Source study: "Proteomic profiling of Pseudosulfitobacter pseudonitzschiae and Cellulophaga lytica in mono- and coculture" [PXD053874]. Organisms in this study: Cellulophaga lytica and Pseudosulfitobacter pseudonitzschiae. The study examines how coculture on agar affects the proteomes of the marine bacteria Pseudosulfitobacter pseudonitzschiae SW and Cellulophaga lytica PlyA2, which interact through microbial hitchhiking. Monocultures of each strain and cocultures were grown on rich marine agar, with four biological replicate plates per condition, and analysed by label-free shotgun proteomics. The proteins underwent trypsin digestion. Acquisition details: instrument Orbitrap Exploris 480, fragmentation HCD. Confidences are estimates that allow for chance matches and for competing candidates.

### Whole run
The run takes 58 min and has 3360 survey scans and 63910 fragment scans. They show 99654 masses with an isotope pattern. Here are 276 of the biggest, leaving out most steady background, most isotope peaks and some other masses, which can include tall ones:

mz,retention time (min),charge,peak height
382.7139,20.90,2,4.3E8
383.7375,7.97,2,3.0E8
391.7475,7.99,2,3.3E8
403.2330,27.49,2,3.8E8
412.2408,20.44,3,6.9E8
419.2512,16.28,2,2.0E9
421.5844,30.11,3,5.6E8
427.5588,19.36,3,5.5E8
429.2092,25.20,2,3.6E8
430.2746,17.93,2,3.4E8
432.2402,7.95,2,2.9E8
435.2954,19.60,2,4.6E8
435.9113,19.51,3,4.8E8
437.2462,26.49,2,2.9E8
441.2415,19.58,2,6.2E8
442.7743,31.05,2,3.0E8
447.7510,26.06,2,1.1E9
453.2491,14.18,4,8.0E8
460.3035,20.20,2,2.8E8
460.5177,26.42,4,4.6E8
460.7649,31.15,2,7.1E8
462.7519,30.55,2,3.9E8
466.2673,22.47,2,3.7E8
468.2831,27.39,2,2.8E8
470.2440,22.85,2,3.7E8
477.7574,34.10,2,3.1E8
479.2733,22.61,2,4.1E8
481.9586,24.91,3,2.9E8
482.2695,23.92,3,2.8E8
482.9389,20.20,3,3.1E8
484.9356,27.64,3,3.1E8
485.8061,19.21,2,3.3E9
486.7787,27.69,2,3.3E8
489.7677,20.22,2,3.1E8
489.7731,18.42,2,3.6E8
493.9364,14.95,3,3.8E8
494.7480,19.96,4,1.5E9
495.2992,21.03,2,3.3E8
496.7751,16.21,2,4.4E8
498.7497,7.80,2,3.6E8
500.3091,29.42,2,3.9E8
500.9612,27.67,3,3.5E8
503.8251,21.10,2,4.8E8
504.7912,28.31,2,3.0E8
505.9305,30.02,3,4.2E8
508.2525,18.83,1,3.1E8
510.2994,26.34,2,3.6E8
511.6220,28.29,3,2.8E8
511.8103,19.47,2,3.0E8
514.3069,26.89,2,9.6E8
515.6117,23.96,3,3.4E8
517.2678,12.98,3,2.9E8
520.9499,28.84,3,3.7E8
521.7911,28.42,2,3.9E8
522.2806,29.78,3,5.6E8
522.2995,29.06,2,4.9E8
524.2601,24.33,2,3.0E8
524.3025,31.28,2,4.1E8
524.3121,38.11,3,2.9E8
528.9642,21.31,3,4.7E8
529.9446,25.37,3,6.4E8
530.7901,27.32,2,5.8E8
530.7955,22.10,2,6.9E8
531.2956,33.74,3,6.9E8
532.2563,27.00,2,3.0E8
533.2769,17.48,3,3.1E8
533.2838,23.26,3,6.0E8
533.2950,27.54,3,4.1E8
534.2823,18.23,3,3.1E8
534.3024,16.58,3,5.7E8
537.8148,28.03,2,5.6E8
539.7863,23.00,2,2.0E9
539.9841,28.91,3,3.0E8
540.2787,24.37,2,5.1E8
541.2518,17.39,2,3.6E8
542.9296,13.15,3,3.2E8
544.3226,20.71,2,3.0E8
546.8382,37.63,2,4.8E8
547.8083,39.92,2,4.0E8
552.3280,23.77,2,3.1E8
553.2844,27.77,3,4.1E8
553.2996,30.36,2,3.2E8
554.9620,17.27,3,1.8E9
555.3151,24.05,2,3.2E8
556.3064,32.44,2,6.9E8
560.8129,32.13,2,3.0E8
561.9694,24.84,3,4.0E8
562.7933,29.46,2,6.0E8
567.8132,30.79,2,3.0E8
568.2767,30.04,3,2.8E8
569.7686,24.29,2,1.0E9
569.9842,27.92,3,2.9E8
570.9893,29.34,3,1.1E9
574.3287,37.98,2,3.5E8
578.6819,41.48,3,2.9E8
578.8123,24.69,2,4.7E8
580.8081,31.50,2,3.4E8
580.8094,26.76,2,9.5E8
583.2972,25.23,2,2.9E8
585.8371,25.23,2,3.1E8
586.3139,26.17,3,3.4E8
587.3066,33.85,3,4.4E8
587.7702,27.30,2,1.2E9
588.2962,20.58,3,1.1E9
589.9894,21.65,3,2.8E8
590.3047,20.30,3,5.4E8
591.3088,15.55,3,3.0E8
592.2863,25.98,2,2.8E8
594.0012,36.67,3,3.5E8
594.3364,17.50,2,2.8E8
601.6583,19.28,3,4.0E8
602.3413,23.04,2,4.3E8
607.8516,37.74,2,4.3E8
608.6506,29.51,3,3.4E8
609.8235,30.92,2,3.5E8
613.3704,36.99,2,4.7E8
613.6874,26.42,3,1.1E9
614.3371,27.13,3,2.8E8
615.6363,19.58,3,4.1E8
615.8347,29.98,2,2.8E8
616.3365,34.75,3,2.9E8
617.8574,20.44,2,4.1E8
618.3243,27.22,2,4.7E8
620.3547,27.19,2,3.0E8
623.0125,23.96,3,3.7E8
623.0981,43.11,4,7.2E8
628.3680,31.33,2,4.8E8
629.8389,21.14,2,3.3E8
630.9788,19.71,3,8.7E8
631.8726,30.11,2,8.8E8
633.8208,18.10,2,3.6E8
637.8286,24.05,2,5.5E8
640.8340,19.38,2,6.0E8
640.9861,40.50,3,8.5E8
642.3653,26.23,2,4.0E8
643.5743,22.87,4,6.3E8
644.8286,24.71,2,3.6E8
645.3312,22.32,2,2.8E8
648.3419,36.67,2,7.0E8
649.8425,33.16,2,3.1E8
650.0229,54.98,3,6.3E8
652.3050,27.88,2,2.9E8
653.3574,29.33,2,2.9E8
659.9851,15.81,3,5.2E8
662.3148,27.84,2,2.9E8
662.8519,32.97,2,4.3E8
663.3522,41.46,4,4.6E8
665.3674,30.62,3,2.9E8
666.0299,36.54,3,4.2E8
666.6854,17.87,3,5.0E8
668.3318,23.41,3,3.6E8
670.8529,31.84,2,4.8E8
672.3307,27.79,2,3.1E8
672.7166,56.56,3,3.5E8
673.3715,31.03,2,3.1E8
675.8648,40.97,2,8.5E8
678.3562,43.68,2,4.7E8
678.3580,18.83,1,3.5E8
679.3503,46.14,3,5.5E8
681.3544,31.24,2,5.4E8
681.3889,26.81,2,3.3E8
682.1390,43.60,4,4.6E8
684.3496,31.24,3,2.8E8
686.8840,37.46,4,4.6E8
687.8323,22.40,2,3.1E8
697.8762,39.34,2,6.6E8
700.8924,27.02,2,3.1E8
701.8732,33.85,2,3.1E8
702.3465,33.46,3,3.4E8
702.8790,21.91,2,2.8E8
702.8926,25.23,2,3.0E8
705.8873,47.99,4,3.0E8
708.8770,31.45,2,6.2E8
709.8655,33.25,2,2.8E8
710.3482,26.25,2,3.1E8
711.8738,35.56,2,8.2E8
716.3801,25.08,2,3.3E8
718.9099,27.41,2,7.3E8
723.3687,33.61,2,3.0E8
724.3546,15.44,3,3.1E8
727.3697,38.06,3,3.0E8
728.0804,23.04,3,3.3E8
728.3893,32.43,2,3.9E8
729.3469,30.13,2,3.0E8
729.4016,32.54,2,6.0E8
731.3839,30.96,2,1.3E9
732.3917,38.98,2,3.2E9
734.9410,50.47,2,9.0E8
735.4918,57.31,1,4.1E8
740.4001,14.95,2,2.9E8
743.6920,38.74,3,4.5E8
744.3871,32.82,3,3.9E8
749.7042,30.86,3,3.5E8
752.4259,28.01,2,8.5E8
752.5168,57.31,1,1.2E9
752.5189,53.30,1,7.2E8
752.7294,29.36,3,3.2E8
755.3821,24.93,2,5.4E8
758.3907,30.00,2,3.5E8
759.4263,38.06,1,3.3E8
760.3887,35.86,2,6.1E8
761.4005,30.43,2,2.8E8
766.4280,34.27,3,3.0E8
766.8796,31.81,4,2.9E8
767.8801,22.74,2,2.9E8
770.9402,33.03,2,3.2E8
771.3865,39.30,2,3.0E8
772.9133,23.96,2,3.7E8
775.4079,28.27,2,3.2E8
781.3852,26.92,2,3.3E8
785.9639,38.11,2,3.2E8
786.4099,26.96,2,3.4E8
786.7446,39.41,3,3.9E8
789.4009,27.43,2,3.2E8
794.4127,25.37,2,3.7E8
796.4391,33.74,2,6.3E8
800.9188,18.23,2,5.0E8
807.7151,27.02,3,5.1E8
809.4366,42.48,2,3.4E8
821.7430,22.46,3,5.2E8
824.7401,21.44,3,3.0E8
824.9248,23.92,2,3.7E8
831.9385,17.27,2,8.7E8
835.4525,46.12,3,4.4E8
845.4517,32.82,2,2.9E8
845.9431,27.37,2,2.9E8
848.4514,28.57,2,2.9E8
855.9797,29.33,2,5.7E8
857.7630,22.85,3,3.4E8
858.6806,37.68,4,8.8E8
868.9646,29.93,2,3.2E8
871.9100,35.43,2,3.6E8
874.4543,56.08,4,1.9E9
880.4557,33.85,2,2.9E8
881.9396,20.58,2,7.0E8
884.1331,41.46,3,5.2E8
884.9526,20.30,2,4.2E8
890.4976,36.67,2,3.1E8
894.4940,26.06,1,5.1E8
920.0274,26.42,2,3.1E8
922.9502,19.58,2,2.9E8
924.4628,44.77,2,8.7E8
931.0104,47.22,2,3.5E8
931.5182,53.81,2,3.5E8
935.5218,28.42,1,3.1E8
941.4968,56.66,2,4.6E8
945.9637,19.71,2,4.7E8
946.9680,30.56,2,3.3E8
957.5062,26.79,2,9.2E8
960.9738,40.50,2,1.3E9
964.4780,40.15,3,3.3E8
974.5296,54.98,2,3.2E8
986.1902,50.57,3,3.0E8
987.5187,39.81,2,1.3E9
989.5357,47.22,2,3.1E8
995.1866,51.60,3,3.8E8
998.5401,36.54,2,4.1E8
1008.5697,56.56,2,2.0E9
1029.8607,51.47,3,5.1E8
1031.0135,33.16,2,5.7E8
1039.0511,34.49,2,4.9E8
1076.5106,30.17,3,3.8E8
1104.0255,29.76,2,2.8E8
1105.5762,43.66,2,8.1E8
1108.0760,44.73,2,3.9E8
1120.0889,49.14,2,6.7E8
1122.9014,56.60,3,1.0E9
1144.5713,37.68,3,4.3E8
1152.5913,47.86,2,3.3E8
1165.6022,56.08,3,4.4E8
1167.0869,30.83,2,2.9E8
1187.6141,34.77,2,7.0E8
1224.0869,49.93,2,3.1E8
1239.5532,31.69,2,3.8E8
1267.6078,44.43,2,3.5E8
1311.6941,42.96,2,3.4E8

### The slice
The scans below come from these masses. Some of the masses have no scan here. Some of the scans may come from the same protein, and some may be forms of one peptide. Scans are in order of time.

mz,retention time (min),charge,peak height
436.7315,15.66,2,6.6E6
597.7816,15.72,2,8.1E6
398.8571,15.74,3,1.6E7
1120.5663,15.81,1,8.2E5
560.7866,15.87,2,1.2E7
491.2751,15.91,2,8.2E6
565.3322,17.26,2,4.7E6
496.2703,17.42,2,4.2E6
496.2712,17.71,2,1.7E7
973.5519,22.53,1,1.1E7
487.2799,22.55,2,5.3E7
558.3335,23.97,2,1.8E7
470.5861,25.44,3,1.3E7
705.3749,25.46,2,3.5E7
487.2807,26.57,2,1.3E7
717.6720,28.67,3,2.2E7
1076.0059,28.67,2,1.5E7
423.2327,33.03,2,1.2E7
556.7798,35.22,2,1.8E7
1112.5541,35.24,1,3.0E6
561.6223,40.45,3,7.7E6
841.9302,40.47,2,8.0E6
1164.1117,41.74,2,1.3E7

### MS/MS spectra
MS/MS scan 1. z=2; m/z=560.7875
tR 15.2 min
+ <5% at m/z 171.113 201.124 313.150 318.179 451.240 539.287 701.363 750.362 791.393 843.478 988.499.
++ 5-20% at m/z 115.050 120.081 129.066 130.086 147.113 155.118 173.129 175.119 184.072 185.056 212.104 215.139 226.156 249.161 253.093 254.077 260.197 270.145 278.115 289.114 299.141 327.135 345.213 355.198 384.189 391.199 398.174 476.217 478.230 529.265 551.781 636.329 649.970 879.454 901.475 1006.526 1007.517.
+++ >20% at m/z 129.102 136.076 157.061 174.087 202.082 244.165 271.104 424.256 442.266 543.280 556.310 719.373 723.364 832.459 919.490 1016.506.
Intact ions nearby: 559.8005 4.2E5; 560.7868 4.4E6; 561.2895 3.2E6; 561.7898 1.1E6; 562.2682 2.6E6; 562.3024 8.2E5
Interpreted peaks: 147.113 y1, 244.165 y2, 345.213 y3, 442.266 y4, 556.310 y5, 719.373 y6, 832.459 y7, 919.490 y8, 1006.526 y9, 202.082 b2, 289.114 b3, 129.102 y1-H2O, 130.086 y1-NH3, 226.156 y2-H2O, 424.256 y4-H2O, 539.287 y5-NH3, 270.145 y5-NH3²⁺, 701.363 y6-H2O, 901.475 y8-H2O, 451.240 y8-H2O²⁺, 184.072 b2-H2O, 185.056 b2-NH3, 271.104 b3-H2O, 384.189 b4-H2O, 174.087 a2, 551.781 prec-H2O²⁺, 173.129 internal-SL-CO, 201.124 internal-SL, 212.104 internal-NP, 278.115 internal-YN, 313.150 internal-NPT, 391.199 internal-LYN, 476.217 internal-YNPT, 478.230 internal-SLYN, 136.076 immonium Y
Assignment: NSSLYNPTPK 0.99

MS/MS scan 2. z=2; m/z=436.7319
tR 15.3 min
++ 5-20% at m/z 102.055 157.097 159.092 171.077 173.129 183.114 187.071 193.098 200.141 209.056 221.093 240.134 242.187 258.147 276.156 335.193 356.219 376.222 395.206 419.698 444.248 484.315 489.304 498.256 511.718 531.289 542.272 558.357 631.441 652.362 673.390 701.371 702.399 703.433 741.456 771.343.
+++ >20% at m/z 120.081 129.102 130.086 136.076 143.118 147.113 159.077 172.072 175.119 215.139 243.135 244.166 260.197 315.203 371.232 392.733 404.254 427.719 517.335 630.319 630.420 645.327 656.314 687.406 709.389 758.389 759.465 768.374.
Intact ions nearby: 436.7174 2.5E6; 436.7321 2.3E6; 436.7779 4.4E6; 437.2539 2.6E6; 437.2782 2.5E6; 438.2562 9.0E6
Interpreted peaks: 147.113 y1, 376.222 y3, 489.304 y4, 652.362 y5, 709.389 y6, 221.093 b2, 129.102 y1-H2O, 130.086 y1-NH3, 258.147 y2-NH3, 193.098 a2, 427.719 prec-H2O²⁺, 136.076 immonium Y
Assignment: YGYITQK 0.99

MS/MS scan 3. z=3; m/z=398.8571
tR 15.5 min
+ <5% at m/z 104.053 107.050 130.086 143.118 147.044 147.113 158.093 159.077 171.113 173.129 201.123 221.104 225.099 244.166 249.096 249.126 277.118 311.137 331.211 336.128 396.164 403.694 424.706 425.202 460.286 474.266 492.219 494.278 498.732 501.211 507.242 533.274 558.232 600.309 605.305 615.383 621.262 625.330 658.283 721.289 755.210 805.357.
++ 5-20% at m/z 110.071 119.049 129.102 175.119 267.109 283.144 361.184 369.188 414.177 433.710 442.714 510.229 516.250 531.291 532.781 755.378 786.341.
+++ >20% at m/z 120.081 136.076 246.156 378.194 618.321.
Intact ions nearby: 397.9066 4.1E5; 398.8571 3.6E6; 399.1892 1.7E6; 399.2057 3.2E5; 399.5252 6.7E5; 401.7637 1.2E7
Interpreted peaks: 175.119 y1, 246.156 y2, 361.184 y3, 474.266 y4, 531.291 y5, 618.321 y6, 755.378 y7, 378.194 y7²⁺, 442.714 y8²⁺, 516.250 y9²⁺, 311.137 b2, 721.289 b6, 158.093 y1-NH3, 600.309 y6-H2O, 369.188 y7-H2O²⁺, 433.710 y8-H2O²⁺, 507.242 y9-H2O²⁺, 283.144 a2, 143.118 internal-GI-CO, 171.113 internal-GI, 225.099 internal-HS, 249.096 internal-EH-H2O, 267.109 internal-EH, 277.118 internal-FE, 396.164 internal-FEH-H2O, 414.177 internal-FEH, 501.211 internal-FEHS, 110.071 immonium H, 120.081 immonium F, 136.076 immonium Y
Assignment: YFEHSGIDAR 0.99

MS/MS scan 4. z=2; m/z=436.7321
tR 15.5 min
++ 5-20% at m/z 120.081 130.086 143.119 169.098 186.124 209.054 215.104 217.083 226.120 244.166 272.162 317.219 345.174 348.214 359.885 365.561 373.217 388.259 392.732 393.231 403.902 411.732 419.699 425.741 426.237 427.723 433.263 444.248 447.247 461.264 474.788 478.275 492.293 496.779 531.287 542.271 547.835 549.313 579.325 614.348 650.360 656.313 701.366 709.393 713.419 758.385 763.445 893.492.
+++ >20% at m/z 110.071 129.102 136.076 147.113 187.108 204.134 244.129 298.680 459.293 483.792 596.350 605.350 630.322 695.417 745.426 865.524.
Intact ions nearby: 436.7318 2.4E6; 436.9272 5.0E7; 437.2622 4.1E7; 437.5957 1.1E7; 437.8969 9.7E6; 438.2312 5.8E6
Interpreted peaks: 147.113 y1, 709.393 y6, 129.102 y1-H2O, 130.086 y1-NH3, 427.723 prec-H2O²⁺, 136.076 immonium Y
Assignment: YGYITQK 0.85
Another precursor seems to contribute: VDKTGIVHAAIGK, charge 3, m/z 436.93; its peaks: 204.134 y2, 215.104 b2, 317.219 y3, 388.259 y4, 444.248 b4, 459.293 y5, 596.350 y6, 614.348 b6, 695.417 y7, 713.419 b7, 865.524 y9

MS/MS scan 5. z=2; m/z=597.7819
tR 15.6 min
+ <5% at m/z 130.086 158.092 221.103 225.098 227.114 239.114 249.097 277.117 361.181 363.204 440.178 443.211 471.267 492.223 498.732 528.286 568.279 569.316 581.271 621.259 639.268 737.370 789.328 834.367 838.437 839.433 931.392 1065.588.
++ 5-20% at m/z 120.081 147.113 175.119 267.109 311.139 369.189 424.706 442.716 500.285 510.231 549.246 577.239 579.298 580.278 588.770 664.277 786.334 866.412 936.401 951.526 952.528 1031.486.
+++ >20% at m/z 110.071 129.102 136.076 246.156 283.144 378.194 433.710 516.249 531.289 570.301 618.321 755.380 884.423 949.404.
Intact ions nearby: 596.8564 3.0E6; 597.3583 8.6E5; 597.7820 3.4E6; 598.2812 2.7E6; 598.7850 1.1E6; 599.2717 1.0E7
The same neutral mass as scan 3, in a different charge state and at about the same time. Recurring here: that scan's y2, y3, y5, y6, y7, y7²⁺, y8²⁺ and y9²⁺.
Interpreted peaks: 175.119 y1, 246.156 y2, 361.181 y3, 531.289 y5, 618.321 y6, 755.380 y7, 378.194 y7²⁺, 884.423 y8, 442.716 y8²⁺, 1031.486 y9, 516.249 y9²⁺, 311.139 b2, 440.178 b3, 577.239 b4, 664.277 b5, 949.404 b8, 158.092 y1-NH3, 737.370 y7-H2O, 369.189 y7-H2O²⁺, 866.412 y8-H2O, 433.710 y8-H2O²⁺, 931.392 b8-H2O, 283.144 a2, 549.246 a4, 588.770 prec-H2O²⁺, 225.098 internal-HS, 239.114 internal-EH-CO, 249.097 internal-EH-H2O, 267.109 internal-EH, 277.117 internal-FE, 110.071 immonium H, 120.081 immonium F, 136.076 immonium Y
Assignment: YFEHSGIDAR 0.99

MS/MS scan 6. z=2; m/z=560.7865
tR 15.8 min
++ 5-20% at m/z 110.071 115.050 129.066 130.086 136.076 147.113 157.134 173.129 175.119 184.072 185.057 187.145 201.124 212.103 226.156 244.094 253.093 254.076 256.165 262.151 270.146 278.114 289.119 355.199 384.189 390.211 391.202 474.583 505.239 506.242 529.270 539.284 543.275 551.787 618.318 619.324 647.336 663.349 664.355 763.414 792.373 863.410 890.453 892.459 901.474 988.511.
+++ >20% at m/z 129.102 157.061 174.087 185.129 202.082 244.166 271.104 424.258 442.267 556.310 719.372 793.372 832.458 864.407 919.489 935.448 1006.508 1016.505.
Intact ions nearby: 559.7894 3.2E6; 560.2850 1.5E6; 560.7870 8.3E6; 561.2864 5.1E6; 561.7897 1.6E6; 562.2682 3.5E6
Same precursor as scan 1. Shared peaks include that scan's b2, y1, y2, y4, y5, y6, y7 and y8.
Interpreted peaks: 147.113 y1, 244.166 y2, 442.267 y4, 556.310 y5, 719.372 y6, 832.458 y7, 919.489 y8, 202.082 b2, 129.102 y1-H2O, 130.086 y1-NH3, 226.156 y2-H2O, 424.258 y4-H2O, 539.284 y5-NH3, 270.146 y5-NH3²⁺, 901.474 y8-H2O, 988.511 y9-H2O, 184.072 b2-H2O, 185.057 b2-NH3, 271.104 b3-H2O, 384.189 b4-H2O, 174.087 a2, 173.129 internal-SL-CO, 201.124 internal-SL, 212.103 internal-NP, 278.114 internal-YN, 136.076 immonium Y
Assignment: NSSLYNPTPK 0.99

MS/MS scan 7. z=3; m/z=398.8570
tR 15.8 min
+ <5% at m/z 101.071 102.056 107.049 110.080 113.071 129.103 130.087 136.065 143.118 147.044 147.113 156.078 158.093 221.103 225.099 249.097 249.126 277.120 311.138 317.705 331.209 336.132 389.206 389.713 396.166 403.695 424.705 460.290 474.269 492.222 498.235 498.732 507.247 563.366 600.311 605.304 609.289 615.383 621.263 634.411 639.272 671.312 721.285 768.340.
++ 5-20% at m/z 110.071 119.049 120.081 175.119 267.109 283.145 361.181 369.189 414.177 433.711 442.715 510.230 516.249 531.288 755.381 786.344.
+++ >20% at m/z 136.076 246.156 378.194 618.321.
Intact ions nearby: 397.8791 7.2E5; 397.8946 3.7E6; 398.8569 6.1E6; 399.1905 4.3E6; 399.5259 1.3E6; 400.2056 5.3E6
Same neutral mass as scan 5, in a different charge state and at about the same time. Shared peaks include scan 5's y2, y3, y5, y6, y7, y7²⁺, y8²⁺ and y9²⁺.
Interpreted peaks: 175.119 y1, 246.156 y2, 361.181 y3, 474.269 y4, 531.288 y5, 618.321 y6, 755.381 y7, 378.194 y7²⁺, 442.715 y8²⁺, 516.249 y9²⁺, 311.138 b2, 158.093 y1-NH3, 600.311 y6-H2O, 369.189 y7-H2O²⁺, 433.711 y8-H2O²⁺, 507.247 y9-H2O²⁺, 283.145 a2, 225.099 internal-HS, 249.097 internal-EH-H2O, 267.109 internal-EH, 277.120 internal-FE, 396.166 internal-FEH-H2O, 414.177 internal-FEH, 102.056 immonium E, 110.071 immonium H, 120.081 immonium F, 136.076 immonium Y
Assignment: YFEHSGIDAR 0.99

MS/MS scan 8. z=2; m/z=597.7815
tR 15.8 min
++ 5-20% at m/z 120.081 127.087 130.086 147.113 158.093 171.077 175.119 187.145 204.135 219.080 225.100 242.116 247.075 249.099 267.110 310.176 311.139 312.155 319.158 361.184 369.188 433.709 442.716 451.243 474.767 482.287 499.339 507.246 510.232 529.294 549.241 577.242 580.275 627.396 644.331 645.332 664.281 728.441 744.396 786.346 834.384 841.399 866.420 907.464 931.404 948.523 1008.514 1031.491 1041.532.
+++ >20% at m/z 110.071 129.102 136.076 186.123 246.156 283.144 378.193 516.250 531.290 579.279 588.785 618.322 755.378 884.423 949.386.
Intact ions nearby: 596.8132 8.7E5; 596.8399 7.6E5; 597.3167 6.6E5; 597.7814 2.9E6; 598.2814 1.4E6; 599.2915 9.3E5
The same neutral mass as scan 7, at another charge and at about the same time. Shared peaks include that scan's y2, y3, y5, y6, y7, y7²⁺, y8²⁺ and y9²⁺.
Interpreted peaks: 175.119 y1, 246.156 y2, 361.184 y3, 531.290 y5, 618.322 y6, 755.378 y7, 378.193 y7²⁺, 884.423 y8, 442.716 y8²⁺, 1031.491 y9, 516.250 y9²⁺, 311.139 b2, 577.242 b4, 664.281 b5, 834.384 b7, 158.093 y1-NH3, 369.188 y7-H2O²⁺, 866.420 y8-H2O, 433.709 y8-H2O²⁺, 507.246 y9-H2O²⁺, 931.404 b8-H2O, 283.144 a2, 225.100 internal-HS, 249.099 internal-EH-H2O, 267.110 internal-EH, 110.071 immonium H, 120.081 immonium F, 136.076 immonium Y
Assignment: YFEHSGIDAR 0.99

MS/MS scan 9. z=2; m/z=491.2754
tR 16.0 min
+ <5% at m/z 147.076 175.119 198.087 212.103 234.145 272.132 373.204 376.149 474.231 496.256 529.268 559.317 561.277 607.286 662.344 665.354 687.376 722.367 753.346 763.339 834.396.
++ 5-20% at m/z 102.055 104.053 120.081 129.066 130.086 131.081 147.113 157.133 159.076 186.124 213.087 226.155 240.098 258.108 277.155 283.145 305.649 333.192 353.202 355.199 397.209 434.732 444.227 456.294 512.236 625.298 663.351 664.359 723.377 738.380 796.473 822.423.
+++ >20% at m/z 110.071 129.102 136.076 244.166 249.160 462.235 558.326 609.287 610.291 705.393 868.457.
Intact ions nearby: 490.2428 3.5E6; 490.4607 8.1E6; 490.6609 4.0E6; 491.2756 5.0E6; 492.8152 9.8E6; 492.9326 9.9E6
Interpreted peaks: 147.113 y1, 244.166 y2, 373.204 y3, 558.326 y5, 705.393 y6, 353.202 y6²⁺, 868.457 y7, 434.732 y7²⁺, 277.155 b2, 738.380 b6, 129.102 y1-H2O, 130.086 y1-NH3, 226.155 y2-H2O, 355.199 y3-H2O, 249.160 a2, 186.124 internal-GK, 333.192 internal-FGK, 462.235 internal-FGKE, 496.256 internal-YFGK, 102.055 immonium E, 120.081 immonium F, 136.076 immonium Y
Assignment: IYFGKEPK 0.99

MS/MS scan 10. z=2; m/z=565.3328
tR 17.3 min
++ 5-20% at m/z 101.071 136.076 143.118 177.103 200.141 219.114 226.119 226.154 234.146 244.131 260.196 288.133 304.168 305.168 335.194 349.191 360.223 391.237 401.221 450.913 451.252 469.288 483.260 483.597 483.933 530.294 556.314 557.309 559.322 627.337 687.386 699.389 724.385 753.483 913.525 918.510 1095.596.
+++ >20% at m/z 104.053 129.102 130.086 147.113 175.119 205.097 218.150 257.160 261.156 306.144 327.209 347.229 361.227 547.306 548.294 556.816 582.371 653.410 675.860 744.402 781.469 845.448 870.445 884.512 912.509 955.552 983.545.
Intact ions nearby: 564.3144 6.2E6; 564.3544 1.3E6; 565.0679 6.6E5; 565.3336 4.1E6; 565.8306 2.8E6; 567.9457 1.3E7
Interpreted peaks: 147.113 y1, 218.150 y2, 349.191 y3, 469.288 b4, 582.371 b5, 653.410 b6, 327.209 b6²⁺, 781.469 b7, 391.237 b7²⁺, 912.509 b8, 983.545 b9, 129.102 y1-H2O, 130.086 y1-NH3, 200.141 y2-H2O, 884.512 a8, 955.552 a9, 556.816 prec-NH3²⁺, 101.071 immonium Q, 104.053 immonium M
Assignment: RNVVLAQMAK 0.99

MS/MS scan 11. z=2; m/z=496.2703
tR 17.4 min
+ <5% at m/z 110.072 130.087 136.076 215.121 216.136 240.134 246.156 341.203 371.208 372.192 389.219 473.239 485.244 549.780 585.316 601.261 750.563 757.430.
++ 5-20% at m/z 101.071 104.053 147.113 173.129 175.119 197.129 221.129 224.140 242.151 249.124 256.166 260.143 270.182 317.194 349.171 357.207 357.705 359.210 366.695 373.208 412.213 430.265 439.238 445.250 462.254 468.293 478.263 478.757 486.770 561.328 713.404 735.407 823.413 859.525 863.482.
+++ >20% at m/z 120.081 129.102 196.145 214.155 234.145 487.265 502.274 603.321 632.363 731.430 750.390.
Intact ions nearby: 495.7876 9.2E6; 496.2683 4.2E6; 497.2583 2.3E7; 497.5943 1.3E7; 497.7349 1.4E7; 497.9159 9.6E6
Interpreted peaks: 175.119 y1, 246.156 y2, 317.194 y3, 445.250 y4, 502.274 y5, 603.321 y6, 750.390 y7, 863.482 y8, 242.151 b2, 389.219 b3, 485.244 y5-NH3, 585.316 y6-H2O, 366.695 y7-H2O²⁺, 224.140 b2-H2O, 371.208 b3-H2O, 372.192 b3-NH3, 473.239 b4-NH3, 101.071 a1, 214.155 a2, 487.265 prec-H2O²⁺, 221.129 internal-FT-CO, 249.124 internal-FT, 120.081 immonium F
Assignment: QLFTGQAAR 0.99
Another precursor seems to contribute: MKVAVLDSK, charge 2, m/z 495.79; its peaks: 147.113 y1, 234.145 y2, 260.143 b2, 349.171 y3, 359.210 b3, 462.254 y4, 561.328 y5, 632.363 y6, 731.430 y7, 757.430 b7, 859.525 y8

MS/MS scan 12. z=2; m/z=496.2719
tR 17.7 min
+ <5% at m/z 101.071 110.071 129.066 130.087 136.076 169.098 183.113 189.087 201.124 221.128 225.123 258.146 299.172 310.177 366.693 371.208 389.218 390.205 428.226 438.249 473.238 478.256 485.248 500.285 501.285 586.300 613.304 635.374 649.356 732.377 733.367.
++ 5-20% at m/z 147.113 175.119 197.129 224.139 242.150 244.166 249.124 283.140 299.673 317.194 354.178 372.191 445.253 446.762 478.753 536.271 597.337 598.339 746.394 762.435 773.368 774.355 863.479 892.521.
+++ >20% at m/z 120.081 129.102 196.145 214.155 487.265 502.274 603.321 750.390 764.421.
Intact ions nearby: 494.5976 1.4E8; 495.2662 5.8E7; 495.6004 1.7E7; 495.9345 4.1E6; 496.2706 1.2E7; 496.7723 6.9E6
Same precursor as scan 11 and at about the same time. Shared peaks include that scan's b3, y1, y3, y4, y5, y6, y7 and y8.
Interpreted peaks: 175.119 y1, 317.194 y3, 445.253 y4, 502.274 y5, 603.321 y6, 750.390 y7, 863.479 y8, 242.150 b2, 389.218 b3, 428.226 y4-NH3, 485.248 y5-NH3, 586.300 y6-NH3, 732.377 y7-H2O, 733.367 y7-NH3, 366.693 y7-H2O²⁺, 224.139 b2-H2O, 225.123 b2-NH3, 371.208 b3-H2O, 372.191 b3-NH3, 473.238 b4-NH3, 101.071 a1, 214.155 a2, 487.265 prec-H2O²⁺, 221.128 internal-FT-CO, 249.124 internal-FT, 120.081 immonium F
Assignment: QLFTGQAAR 0.99

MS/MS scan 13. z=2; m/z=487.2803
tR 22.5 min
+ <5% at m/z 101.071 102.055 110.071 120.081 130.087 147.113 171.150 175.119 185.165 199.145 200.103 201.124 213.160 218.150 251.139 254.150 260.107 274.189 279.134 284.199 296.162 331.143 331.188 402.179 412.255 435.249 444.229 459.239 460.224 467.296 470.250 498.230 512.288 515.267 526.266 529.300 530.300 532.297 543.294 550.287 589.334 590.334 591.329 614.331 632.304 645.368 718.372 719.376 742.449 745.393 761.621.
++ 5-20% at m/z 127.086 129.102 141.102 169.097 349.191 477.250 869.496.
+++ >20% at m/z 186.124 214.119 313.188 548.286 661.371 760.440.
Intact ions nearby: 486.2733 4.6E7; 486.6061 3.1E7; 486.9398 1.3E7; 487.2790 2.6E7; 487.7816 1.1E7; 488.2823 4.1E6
Against scan 10, the neutral mass is about 156.11 Da lighter. The peaks in common include that scan's y1, y2 and y3. Shifted by that mass: scan 10's b4 to 313.188 (b3 here).
Interpreted peaks: 147.113 y1, 218.150 y2, 349.191 y3, 477.250 y4, 548.286 y5, 661.371 y6, 331.188 y6²⁺, 760.440 y7, 214.119 b2, 313.188 b3, 129.102 y1-H2O, 130.087 y1-NH3, 201.124 y2-NH3, 459.239 y4-H2O, 460.224 y4-NH3, 296.162 b3-NH3, 186.124 a2, 171.150 internal-VV-CO, 185.165 internal-VL-CO, 199.145 internal-VV, 200.103 internal-AQ, 213.160 internal-VL, 260.107 internal-QM, 284.199 internal-VLA, 331.143 internal-AQM, 402.179 internal-AQMA, 412.255 internal-VLAQ, 444.229 internal-LAQM, 101.071 immonium Q
Assignment: NVVLAQMAK 0.99

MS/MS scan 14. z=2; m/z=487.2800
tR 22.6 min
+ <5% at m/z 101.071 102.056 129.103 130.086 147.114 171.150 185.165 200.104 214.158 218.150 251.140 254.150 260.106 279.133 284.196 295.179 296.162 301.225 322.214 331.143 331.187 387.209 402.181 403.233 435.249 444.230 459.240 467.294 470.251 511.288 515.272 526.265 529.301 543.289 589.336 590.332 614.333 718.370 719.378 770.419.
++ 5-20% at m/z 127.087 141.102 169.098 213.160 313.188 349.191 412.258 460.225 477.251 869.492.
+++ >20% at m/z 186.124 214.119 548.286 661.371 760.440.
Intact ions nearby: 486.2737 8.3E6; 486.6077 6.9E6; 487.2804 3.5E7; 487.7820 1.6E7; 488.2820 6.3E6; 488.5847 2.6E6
The same precursor as scan 13 and at about the same time. Shared peaks include scan 13's y1, y2, y3, y4, y5, y6, y6²⁺ and y7.
Interpreted peaks: 147.114 y1, 218.150 y2, 349.191 y3, 477.251 y4, 548.286 y5, 661.371 y6, 331.187 y6²⁺, 760.440 y7, 214.119 b2, 313.188 b3, 129.103 y1-H2O, 130.086 y1-NH3, 459.240 y4-H2O, 460.225 y4-NH3, 295.179 b3-H2O, 296.162 b3-NH3, 186.124 a2, 185.165 internal-VL-CO, 200.104 internal-AQ, 213.160 internal-VL, 260.106 internal-QM, 284.196 internal-VLA, 331.143 internal-AQM, 402.181 internal-AQMA, 412.258 internal-VLAQ, 444.230 internal-LAQM, 101.071 immonium Q
Assignment: NVVLAQMAK 0.99

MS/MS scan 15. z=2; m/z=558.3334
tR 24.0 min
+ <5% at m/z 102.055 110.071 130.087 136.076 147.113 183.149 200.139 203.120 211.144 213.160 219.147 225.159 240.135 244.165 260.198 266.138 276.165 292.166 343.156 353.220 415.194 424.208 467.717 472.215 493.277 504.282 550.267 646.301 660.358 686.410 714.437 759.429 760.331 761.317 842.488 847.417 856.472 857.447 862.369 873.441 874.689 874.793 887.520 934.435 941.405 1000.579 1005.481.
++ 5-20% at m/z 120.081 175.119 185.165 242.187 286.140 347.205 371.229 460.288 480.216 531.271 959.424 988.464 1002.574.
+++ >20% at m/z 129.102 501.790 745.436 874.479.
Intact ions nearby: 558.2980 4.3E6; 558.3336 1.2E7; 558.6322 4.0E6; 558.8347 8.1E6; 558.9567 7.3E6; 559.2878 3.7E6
Interpreted peaks: 175.119 y1, 276.165 y2, 347.205 y3, 460.288 y4, 745.436 y6, 874.479 y7, 1002.574 y8, 501.790 y8²⁺, 242.187 b2, 371.229 b3, 856.472 y7-H2O, 857.447 y7-NH3, 493.277 y8-NH3²⁺, 225.159 b2-NH3, 353.220 b3-H2O, 102.055 immonium E
Assignment: IKEWVIATR 0.99
Another precursor seems to contribute: VIYKPLPTDDPMQR, charge 3, m/z 558.30; its peaks: 213.160 b2, 531.271 y4, 646.301 y5, 862.369 y7, 959.424 y8

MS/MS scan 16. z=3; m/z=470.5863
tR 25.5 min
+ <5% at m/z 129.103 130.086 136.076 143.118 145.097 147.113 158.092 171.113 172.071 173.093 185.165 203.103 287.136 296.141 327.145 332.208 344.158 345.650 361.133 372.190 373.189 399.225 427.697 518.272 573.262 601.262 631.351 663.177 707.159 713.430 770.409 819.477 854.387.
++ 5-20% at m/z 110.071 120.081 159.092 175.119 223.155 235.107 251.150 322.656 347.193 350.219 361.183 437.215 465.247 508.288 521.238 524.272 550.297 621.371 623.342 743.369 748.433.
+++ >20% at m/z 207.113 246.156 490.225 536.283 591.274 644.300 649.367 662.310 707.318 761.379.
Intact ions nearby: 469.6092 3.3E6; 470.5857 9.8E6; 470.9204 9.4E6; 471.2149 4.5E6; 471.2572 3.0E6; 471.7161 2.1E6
Interpreted peaks: 175.119 y1, 246.156 y2, 361.183 y3, 490.225 y4, 591.274 y5, 296.141 y5²⁺, 662.310 y6, 761.379 y7, 251.150 b2, 350.219 b3, 465.247 b4, 536.283 b5, 649.367 b6, 748.433 b7, 819.477 b8, 158.092 y1-NH3, 344.158 y3-NH3, 573.262 y5-H2O, 287.136 y5-H2O²⁺, 644.300 y6-H2O, 322.656 y6-H2O²⁺, 743.369 y7-H2O, 372.190 y7-H2O²⁺, 332.208 b3-H2O, 518.272 b5-H2O, 631.351 b6-H2O, 223.155 a2, 508.288 a5, 621.371 a6, 143.118 internal-VA-CO, 145.097 internal-AT-CO, 171.113 internal-VA, 173.093 internal-AT, 399.225 internal-LVDA, 110.071 immonium H
Assignment: HLVDALVATEDAR 0.99

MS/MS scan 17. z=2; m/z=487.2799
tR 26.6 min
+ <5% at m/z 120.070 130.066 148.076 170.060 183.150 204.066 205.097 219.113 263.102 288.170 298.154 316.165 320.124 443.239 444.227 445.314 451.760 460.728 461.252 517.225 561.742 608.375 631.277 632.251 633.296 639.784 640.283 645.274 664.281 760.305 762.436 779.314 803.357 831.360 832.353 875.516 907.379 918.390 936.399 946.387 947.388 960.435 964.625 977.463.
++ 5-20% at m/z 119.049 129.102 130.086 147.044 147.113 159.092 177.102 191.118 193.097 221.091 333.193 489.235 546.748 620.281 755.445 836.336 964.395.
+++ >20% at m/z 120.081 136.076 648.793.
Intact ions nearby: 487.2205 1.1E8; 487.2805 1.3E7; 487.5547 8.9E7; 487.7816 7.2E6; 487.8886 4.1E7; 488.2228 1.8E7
Interpreted peaks: 147.113 y1, 445.314 y4, 608.375 y5, 755.445 y6, 451.760 y7²⁺, 219.113 b2, 129.102 y1-H2O, 130.086 y1-NH3, 191.118 a2, 120.081 immonium F, 136.076 immonium Y
Assignment: AFFYLGKK 0.99

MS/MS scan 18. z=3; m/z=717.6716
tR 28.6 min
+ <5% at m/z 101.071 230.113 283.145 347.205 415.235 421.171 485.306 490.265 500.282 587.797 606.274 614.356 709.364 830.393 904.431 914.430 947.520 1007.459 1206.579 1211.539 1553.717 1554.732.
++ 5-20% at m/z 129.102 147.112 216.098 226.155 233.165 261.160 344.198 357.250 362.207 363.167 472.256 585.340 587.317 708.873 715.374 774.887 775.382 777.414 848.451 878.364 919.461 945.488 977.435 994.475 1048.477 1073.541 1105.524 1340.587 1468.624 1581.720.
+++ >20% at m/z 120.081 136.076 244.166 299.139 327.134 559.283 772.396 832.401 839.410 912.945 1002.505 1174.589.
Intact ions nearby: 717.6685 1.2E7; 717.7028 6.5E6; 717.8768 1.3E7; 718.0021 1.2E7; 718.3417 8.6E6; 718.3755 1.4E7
Interpreted peaks: 147.112 y1, 244.166 y2, 357.250 y3, 485.306 y4, 614.356 y5, 777.414 y6, 848.451 y7, 947.520 y8, 774.887 y13²⁺, 839.410 y14²⁺, 912.945 y15²⁺, 994.475 y16²⁺, 327.134 b2, 129.102 y1-H2O, 226.155 y2-H2O, 904.431 y15-NH3²⁺, 299.139 a2, 421.171 internal-YEQ, 101.071 immonium Q, 120.081 immonium F, 136.076 immonium Y
Assignment: YYFEDNRTDVAYEQLPK 0.99
Another precursor seems to contribute: TNFVKNQLTGEFGGVPDTAR, charge 3, m/z 717.70; its peaks: 216.098 b2, 347.205 y3, 363.167 b3, 559.283 y5, 715.374 y7, 772.396 y8, 919.461 y9, 1105.524 y11, 1206.579 y12

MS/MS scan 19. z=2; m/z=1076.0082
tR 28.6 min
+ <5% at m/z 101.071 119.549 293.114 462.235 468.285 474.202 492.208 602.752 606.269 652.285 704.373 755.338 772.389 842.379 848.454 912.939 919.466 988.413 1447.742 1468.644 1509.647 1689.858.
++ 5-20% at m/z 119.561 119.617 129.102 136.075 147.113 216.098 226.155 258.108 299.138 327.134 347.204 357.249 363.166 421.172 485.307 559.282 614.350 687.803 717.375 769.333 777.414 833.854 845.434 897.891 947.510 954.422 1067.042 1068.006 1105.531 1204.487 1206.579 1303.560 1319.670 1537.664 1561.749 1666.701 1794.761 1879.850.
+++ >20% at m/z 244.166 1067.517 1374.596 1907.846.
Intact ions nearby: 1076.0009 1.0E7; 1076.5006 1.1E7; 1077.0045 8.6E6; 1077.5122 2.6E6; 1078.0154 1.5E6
Same neutral mass as scan 18, at another charge and at about the same time. Recurring here: that scan's y2, y3, y4, y5, y6, y7, y8 and y15²⁺.
Interpreted peaks: 147.113 y1, 244.166 y2, 357.249 y3, 485.307 y4, 614.350 y5, 777.414 y6, 848.454 y7, 947.510 y8, 717.375 y12²⁺, 912.939 y15²⁺, 327.134 b2, 474.202 b3, 988.413 b7, 1204.487 b9, 602.752 b9²⁺, 1303.560 b10, 652.285 b10²⁺, 1374.596 b11, 687.803 b11²⁺, 1537.664 b12, 769.333 b12²⁺, 1666.701 b13, 833.854 b13²⁺, 1794.761 b14, 897.891 b14²⁺, 1907.846 b15, 954.422 b15²⁺, 129.102 y1-H2O, 226.155 y2-H2O, 468.285 y4-NH3, 299.138 a2, 1879.850 a15, 258.108 internal-EQ, 293.114 internal-YE, 421.172 internal-YEQ, 492.208 internal-AYEQ, 101.071 immonium Q, 136.075 immonium Y
Assignment: YYFEDNRTDVAYEQLPK 0.99
Another precursor seems to contribute: TNFVKNQLTGEFGGVPDTAR, charge 2, m/z 1076.05; its peaks: 216.098 b2, 347.204 y3, 363.166 b3, 462.235 b4, 559.282 y5, 704.373 b6, 919.466 y9, 1105.531 y11, 1206.579 y12, 1689.858 b16

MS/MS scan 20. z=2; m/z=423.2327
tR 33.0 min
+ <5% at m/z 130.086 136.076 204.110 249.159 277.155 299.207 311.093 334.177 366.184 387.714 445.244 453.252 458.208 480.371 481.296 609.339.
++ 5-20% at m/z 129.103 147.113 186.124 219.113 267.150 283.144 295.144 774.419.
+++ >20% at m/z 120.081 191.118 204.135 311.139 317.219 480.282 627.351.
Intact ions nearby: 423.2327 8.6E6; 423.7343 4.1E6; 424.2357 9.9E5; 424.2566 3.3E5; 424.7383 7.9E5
Against scan 17, this peptide measures about 128.09 Da lighter. The peaks in common include scan 17's b2 and y1. Shifted by that mass, divided by the ion's charge: scan 17's y4 to 317.219 (y3 here), y5 to 480.282 (y4 here), y6 to 627.351 (y5 here), y7²⁺ to 387.714 (y6²⁺ here).
Interpreted peaks: 147.113 y1, 204.135 y2, 317.219 y3, 480.282 y4, 627.351 y5, 774.419 y6, 387.714 y6²⁺, 219.113 b2, 366.184 b3, 129.103 y1-H2O, 130.086 y1-NH3, 186.124 y2-H2O, 299.207 y3-H2O, 191.118 a2, 249.159 internal-YL-CO, 267.150 internal-FF-CO, 277.155 internal-YL, 283.144 internal-FY-CO, 295.144 internal-FF, 311.139 internal-FY, 334.177 internal-YLG, 458.208 internal-FFY, 120.081 immonium F, 136.076 immonium Y
Assignment: AFFYLGK 0.99

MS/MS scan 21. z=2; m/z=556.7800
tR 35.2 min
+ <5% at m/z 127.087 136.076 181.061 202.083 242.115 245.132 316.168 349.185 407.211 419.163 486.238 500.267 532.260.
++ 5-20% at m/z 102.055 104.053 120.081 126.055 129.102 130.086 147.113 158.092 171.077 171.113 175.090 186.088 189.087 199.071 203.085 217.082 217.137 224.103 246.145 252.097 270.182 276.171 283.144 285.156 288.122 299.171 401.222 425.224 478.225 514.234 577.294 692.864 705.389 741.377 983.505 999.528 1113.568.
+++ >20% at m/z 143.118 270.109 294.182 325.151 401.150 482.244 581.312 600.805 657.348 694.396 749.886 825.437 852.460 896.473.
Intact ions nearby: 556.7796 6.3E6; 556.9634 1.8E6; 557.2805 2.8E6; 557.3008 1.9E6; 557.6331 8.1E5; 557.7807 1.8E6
Interpreted peaks: 147.113 y1, 294.182 y2, 425.224 y3, 482.244 y4, 581.312 y5, 694.396 y6, 825.437 y7, 896.473 y8, 983.505 y9, 217.082 b2, 288.122 b3, 419.163 b4, 129.102 y1-H2O, 130.086 y1-NH3, 276.171 y2-H2O, 407.211 y3-H2O, 199.071 b2-H2O, 270.109 b3-H2O, 401.150 b4-H2O, 514.234 b5-H2O, 102.055 a1, 189.087 a2, 175.090 internal-AM-CO, 203.085 internal-AM, 217.137 internal-ML-CO, 245.132 internal-ML, 270.182 internal-LVG, 316.168 internal-AML, 401.222 internal-MLVG, 104.053 immonium M, 120.081 immonium F
Assignment: ESAMLVGMFK 0.99
Another precursor seems to contribute: AVNALSNFFKVESSR, charge 3, m/z 556.96; its peaks: 171.113 b2, 285.156 b3, 349.185 y3, 478.225 y4, 577.294 y5, 705.389 y6, 852.460 y7, 999.528 y8, 1113.568 y9

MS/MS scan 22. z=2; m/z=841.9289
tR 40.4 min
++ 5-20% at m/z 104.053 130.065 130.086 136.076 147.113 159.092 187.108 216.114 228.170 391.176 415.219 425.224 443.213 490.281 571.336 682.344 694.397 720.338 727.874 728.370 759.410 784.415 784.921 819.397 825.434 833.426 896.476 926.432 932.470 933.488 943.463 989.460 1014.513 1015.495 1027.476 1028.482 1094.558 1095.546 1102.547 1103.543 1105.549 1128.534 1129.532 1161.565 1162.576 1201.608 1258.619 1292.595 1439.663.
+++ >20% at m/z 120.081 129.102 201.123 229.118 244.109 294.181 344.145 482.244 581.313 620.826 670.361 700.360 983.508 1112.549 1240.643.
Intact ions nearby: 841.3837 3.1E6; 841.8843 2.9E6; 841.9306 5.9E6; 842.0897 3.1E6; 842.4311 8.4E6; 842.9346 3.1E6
Relative to scan 21, the neutral mass is about 570.30 Da heavier. Shared peaks include scan 21's y2, y3, y4, y5, y6, y7, y8 and y9. Shifted by that mass: scan 21's b4 to 989.460 (b9 here).
Interpreted peaks: 147.113 y1, 294.181 y2, 425.224 y3, 482.244 y4, 581.313 y5, 694.397 y6, 825.434 y7, 896.476 y8, 983.508 y9, 1112.549 y10, 1240.643 y11, 620.826 y11²⁺, 670.361 y12²⁺, 727.874 y13²⁺, 784.415 y14²⁺, 229.118 b2, 344.145 b3, 443.213 b4, 700.360 b6, 989.460 b9, 1102.547 b10, 1201.608 b11, 129.102 y1-H2O, 130.086 y1-NH3, 682.344 b6-H2O, 201.123 a2, 415.219 a4, 833.426 prec-NH3²⁺, 228.170 internal-VK, 104.053 immonium M, 120.081 immonium F, 728.370 y13²⁺ isotope, 784.921 y14²⁺ isotope, 1103.543 b10 isotope
Assignment: DLDVKESAMLVGMFK 0.99

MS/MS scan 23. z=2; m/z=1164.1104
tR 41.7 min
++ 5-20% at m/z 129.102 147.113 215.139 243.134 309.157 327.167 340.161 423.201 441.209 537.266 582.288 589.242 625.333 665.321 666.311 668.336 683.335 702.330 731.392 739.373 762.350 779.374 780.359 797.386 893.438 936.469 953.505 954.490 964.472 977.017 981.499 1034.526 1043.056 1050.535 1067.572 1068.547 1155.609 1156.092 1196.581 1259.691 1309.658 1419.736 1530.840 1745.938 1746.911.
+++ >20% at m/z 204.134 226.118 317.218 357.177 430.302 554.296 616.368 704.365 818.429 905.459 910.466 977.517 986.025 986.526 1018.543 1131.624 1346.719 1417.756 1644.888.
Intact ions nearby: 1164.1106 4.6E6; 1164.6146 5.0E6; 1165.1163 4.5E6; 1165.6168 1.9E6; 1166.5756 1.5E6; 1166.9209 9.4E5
Interpreted peaks: 147.113 y1, 204.134 y2, 317.218 y3, 430.302 y4, 616.368 y6, 731.392 y7, 818.429 y8, 905.459 y9, 1018.543 y10, 1131.624 y11, 1259.691 y12, 1346.719 y13, 1417.756 y14, 1530.840 y15, 1644.888 y16, 1745.938 y17, 986.025 y19²⁺, 1043.056 y20²⁺, 243.134 b2, 357.177 b3, 582.288 b5, 683.335 b6, 797.386 b7, 910.466 b8, 981.499 b9, 1068.547 b10, 1196.581 b11, 129.102 y1-H2O, 977.017 y19-H2O²⁺, 977.517 y19-NH3²⁺, 1034.526 y20-NH3²⁺, 665.321 b6-H2O, 666.311 b6-NH3, 779.374 b7-H2O, 780.359 b7-NH3, 893.438 b8-NH3, 964.472 b9-NH3, 1050.535 b10-H2O, 215.139 a2, 554.296 a5, 953.505 a9, 1155.609 prec-NH3²⁺, 226.118 internal-PQ, 309.157 internal-PQT-H2O, 327.167 internal-PQT, 340.161 internal-NPQ, 441.209 internal-NPQT, 625.333 internal-PQTNLA, 986.526 y19²⁺ isotope
Assignment: LENPQTNLASQIISSDGELLGK 0.99

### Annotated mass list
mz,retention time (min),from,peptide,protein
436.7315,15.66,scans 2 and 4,YGYITQK,Peptidoglycan glycosyltransferase (F0RHX6)
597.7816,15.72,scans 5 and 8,YFEHSGIDAR,Peptidoglycan glycosyltransferase (F0RHX6)
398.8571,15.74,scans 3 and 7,YFEHSGIDAR,Peptidoglycan glycosyltransferase (F0RHX6)
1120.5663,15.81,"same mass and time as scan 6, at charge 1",NSSLYNPTPK,Peptidoglycan glycosyltransferase (F0RHX6)
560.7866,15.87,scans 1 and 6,NSSLYNPTPK,Peptidoglycan glycosyltransferase (F0RHX6)
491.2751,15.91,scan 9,IYFGKEPK,Peptidoglycan glycosyltransferase (F0RHX6)
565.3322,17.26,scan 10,RNVVLAQMAK,Peptidoglycan glycosyltransferase (F0RHX6)
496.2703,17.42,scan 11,QLFTGQAAR,Peptidoglycan glycosyltransferase (F0RHX6)
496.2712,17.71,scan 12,QLFTGQAAR,Peptidoglycan glycosyltransferase (F0RHX6)
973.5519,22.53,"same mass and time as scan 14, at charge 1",NVVLAQMAK,Peptidoglycan glycosyltransferase (F0RHX6)
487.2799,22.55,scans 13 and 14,NVVLAQMAK,Peptidoglycan glycosyltransferase (F0RHX6)
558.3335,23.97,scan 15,IKEWVIATR,Peptidoglycan glycosyltransferase (F0RHX6)
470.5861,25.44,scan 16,HLVDALVATEDAR,Peptidoglycan glycosyltransferase (F0RHX6)
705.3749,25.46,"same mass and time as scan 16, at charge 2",HLVDALVATEDAR,Peptidoglycan glycosyltransferase (F0RHX6)
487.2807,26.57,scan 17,AFFYLGKK,Peptidoglycan glycosyltransferase (F0RHX6)
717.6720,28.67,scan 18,YYFEDNRTDVAYEQLPK,Peptidoglycan glycosyltransferase (F0RHX6)
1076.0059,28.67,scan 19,YYFEDNRTDVAYEQLPK,Peptidoglycan glycosyltransferase (F0RHX6)
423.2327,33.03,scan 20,AFFYLGK,Peptidoglycan glycosyltransferase (F0RHX6)
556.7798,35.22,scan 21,ESAMLVGMFK,Peptidoglycan glycosyltransferase (F0RHX6)
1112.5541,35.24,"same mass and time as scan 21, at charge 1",ESAMLVGMFK,Peptidoglycan glycosyltransferase (F0RHX6)
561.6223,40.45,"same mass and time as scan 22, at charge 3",DLDVKESAMLVGMFK,Peptidoglycan glycosyltransferase (F0RHX6)
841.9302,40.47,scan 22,DLDVKESAMLVGMFK,Peptidoglycan glycosyltransferase (F0RHX6)
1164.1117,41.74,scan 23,LENPQTNLASQIISSDGELLGK,Peptidoglycan glycosyltransferase (F0RHX6)

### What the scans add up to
- Scans 1, 2, 3, 4, 5, 6, 7, 8, 9, 10, 11, 12, 13, 14, 15, 16, 17, 18, 19, 20, 21, 22 and 23: 15 peptides of Peptidoglycan glycosyltransferase (Celly_1413, F0RHX6). These scans cover residues 52-113, 118-125, 138-146, 155-163, 196-228 and 238-254 of its 780 residues.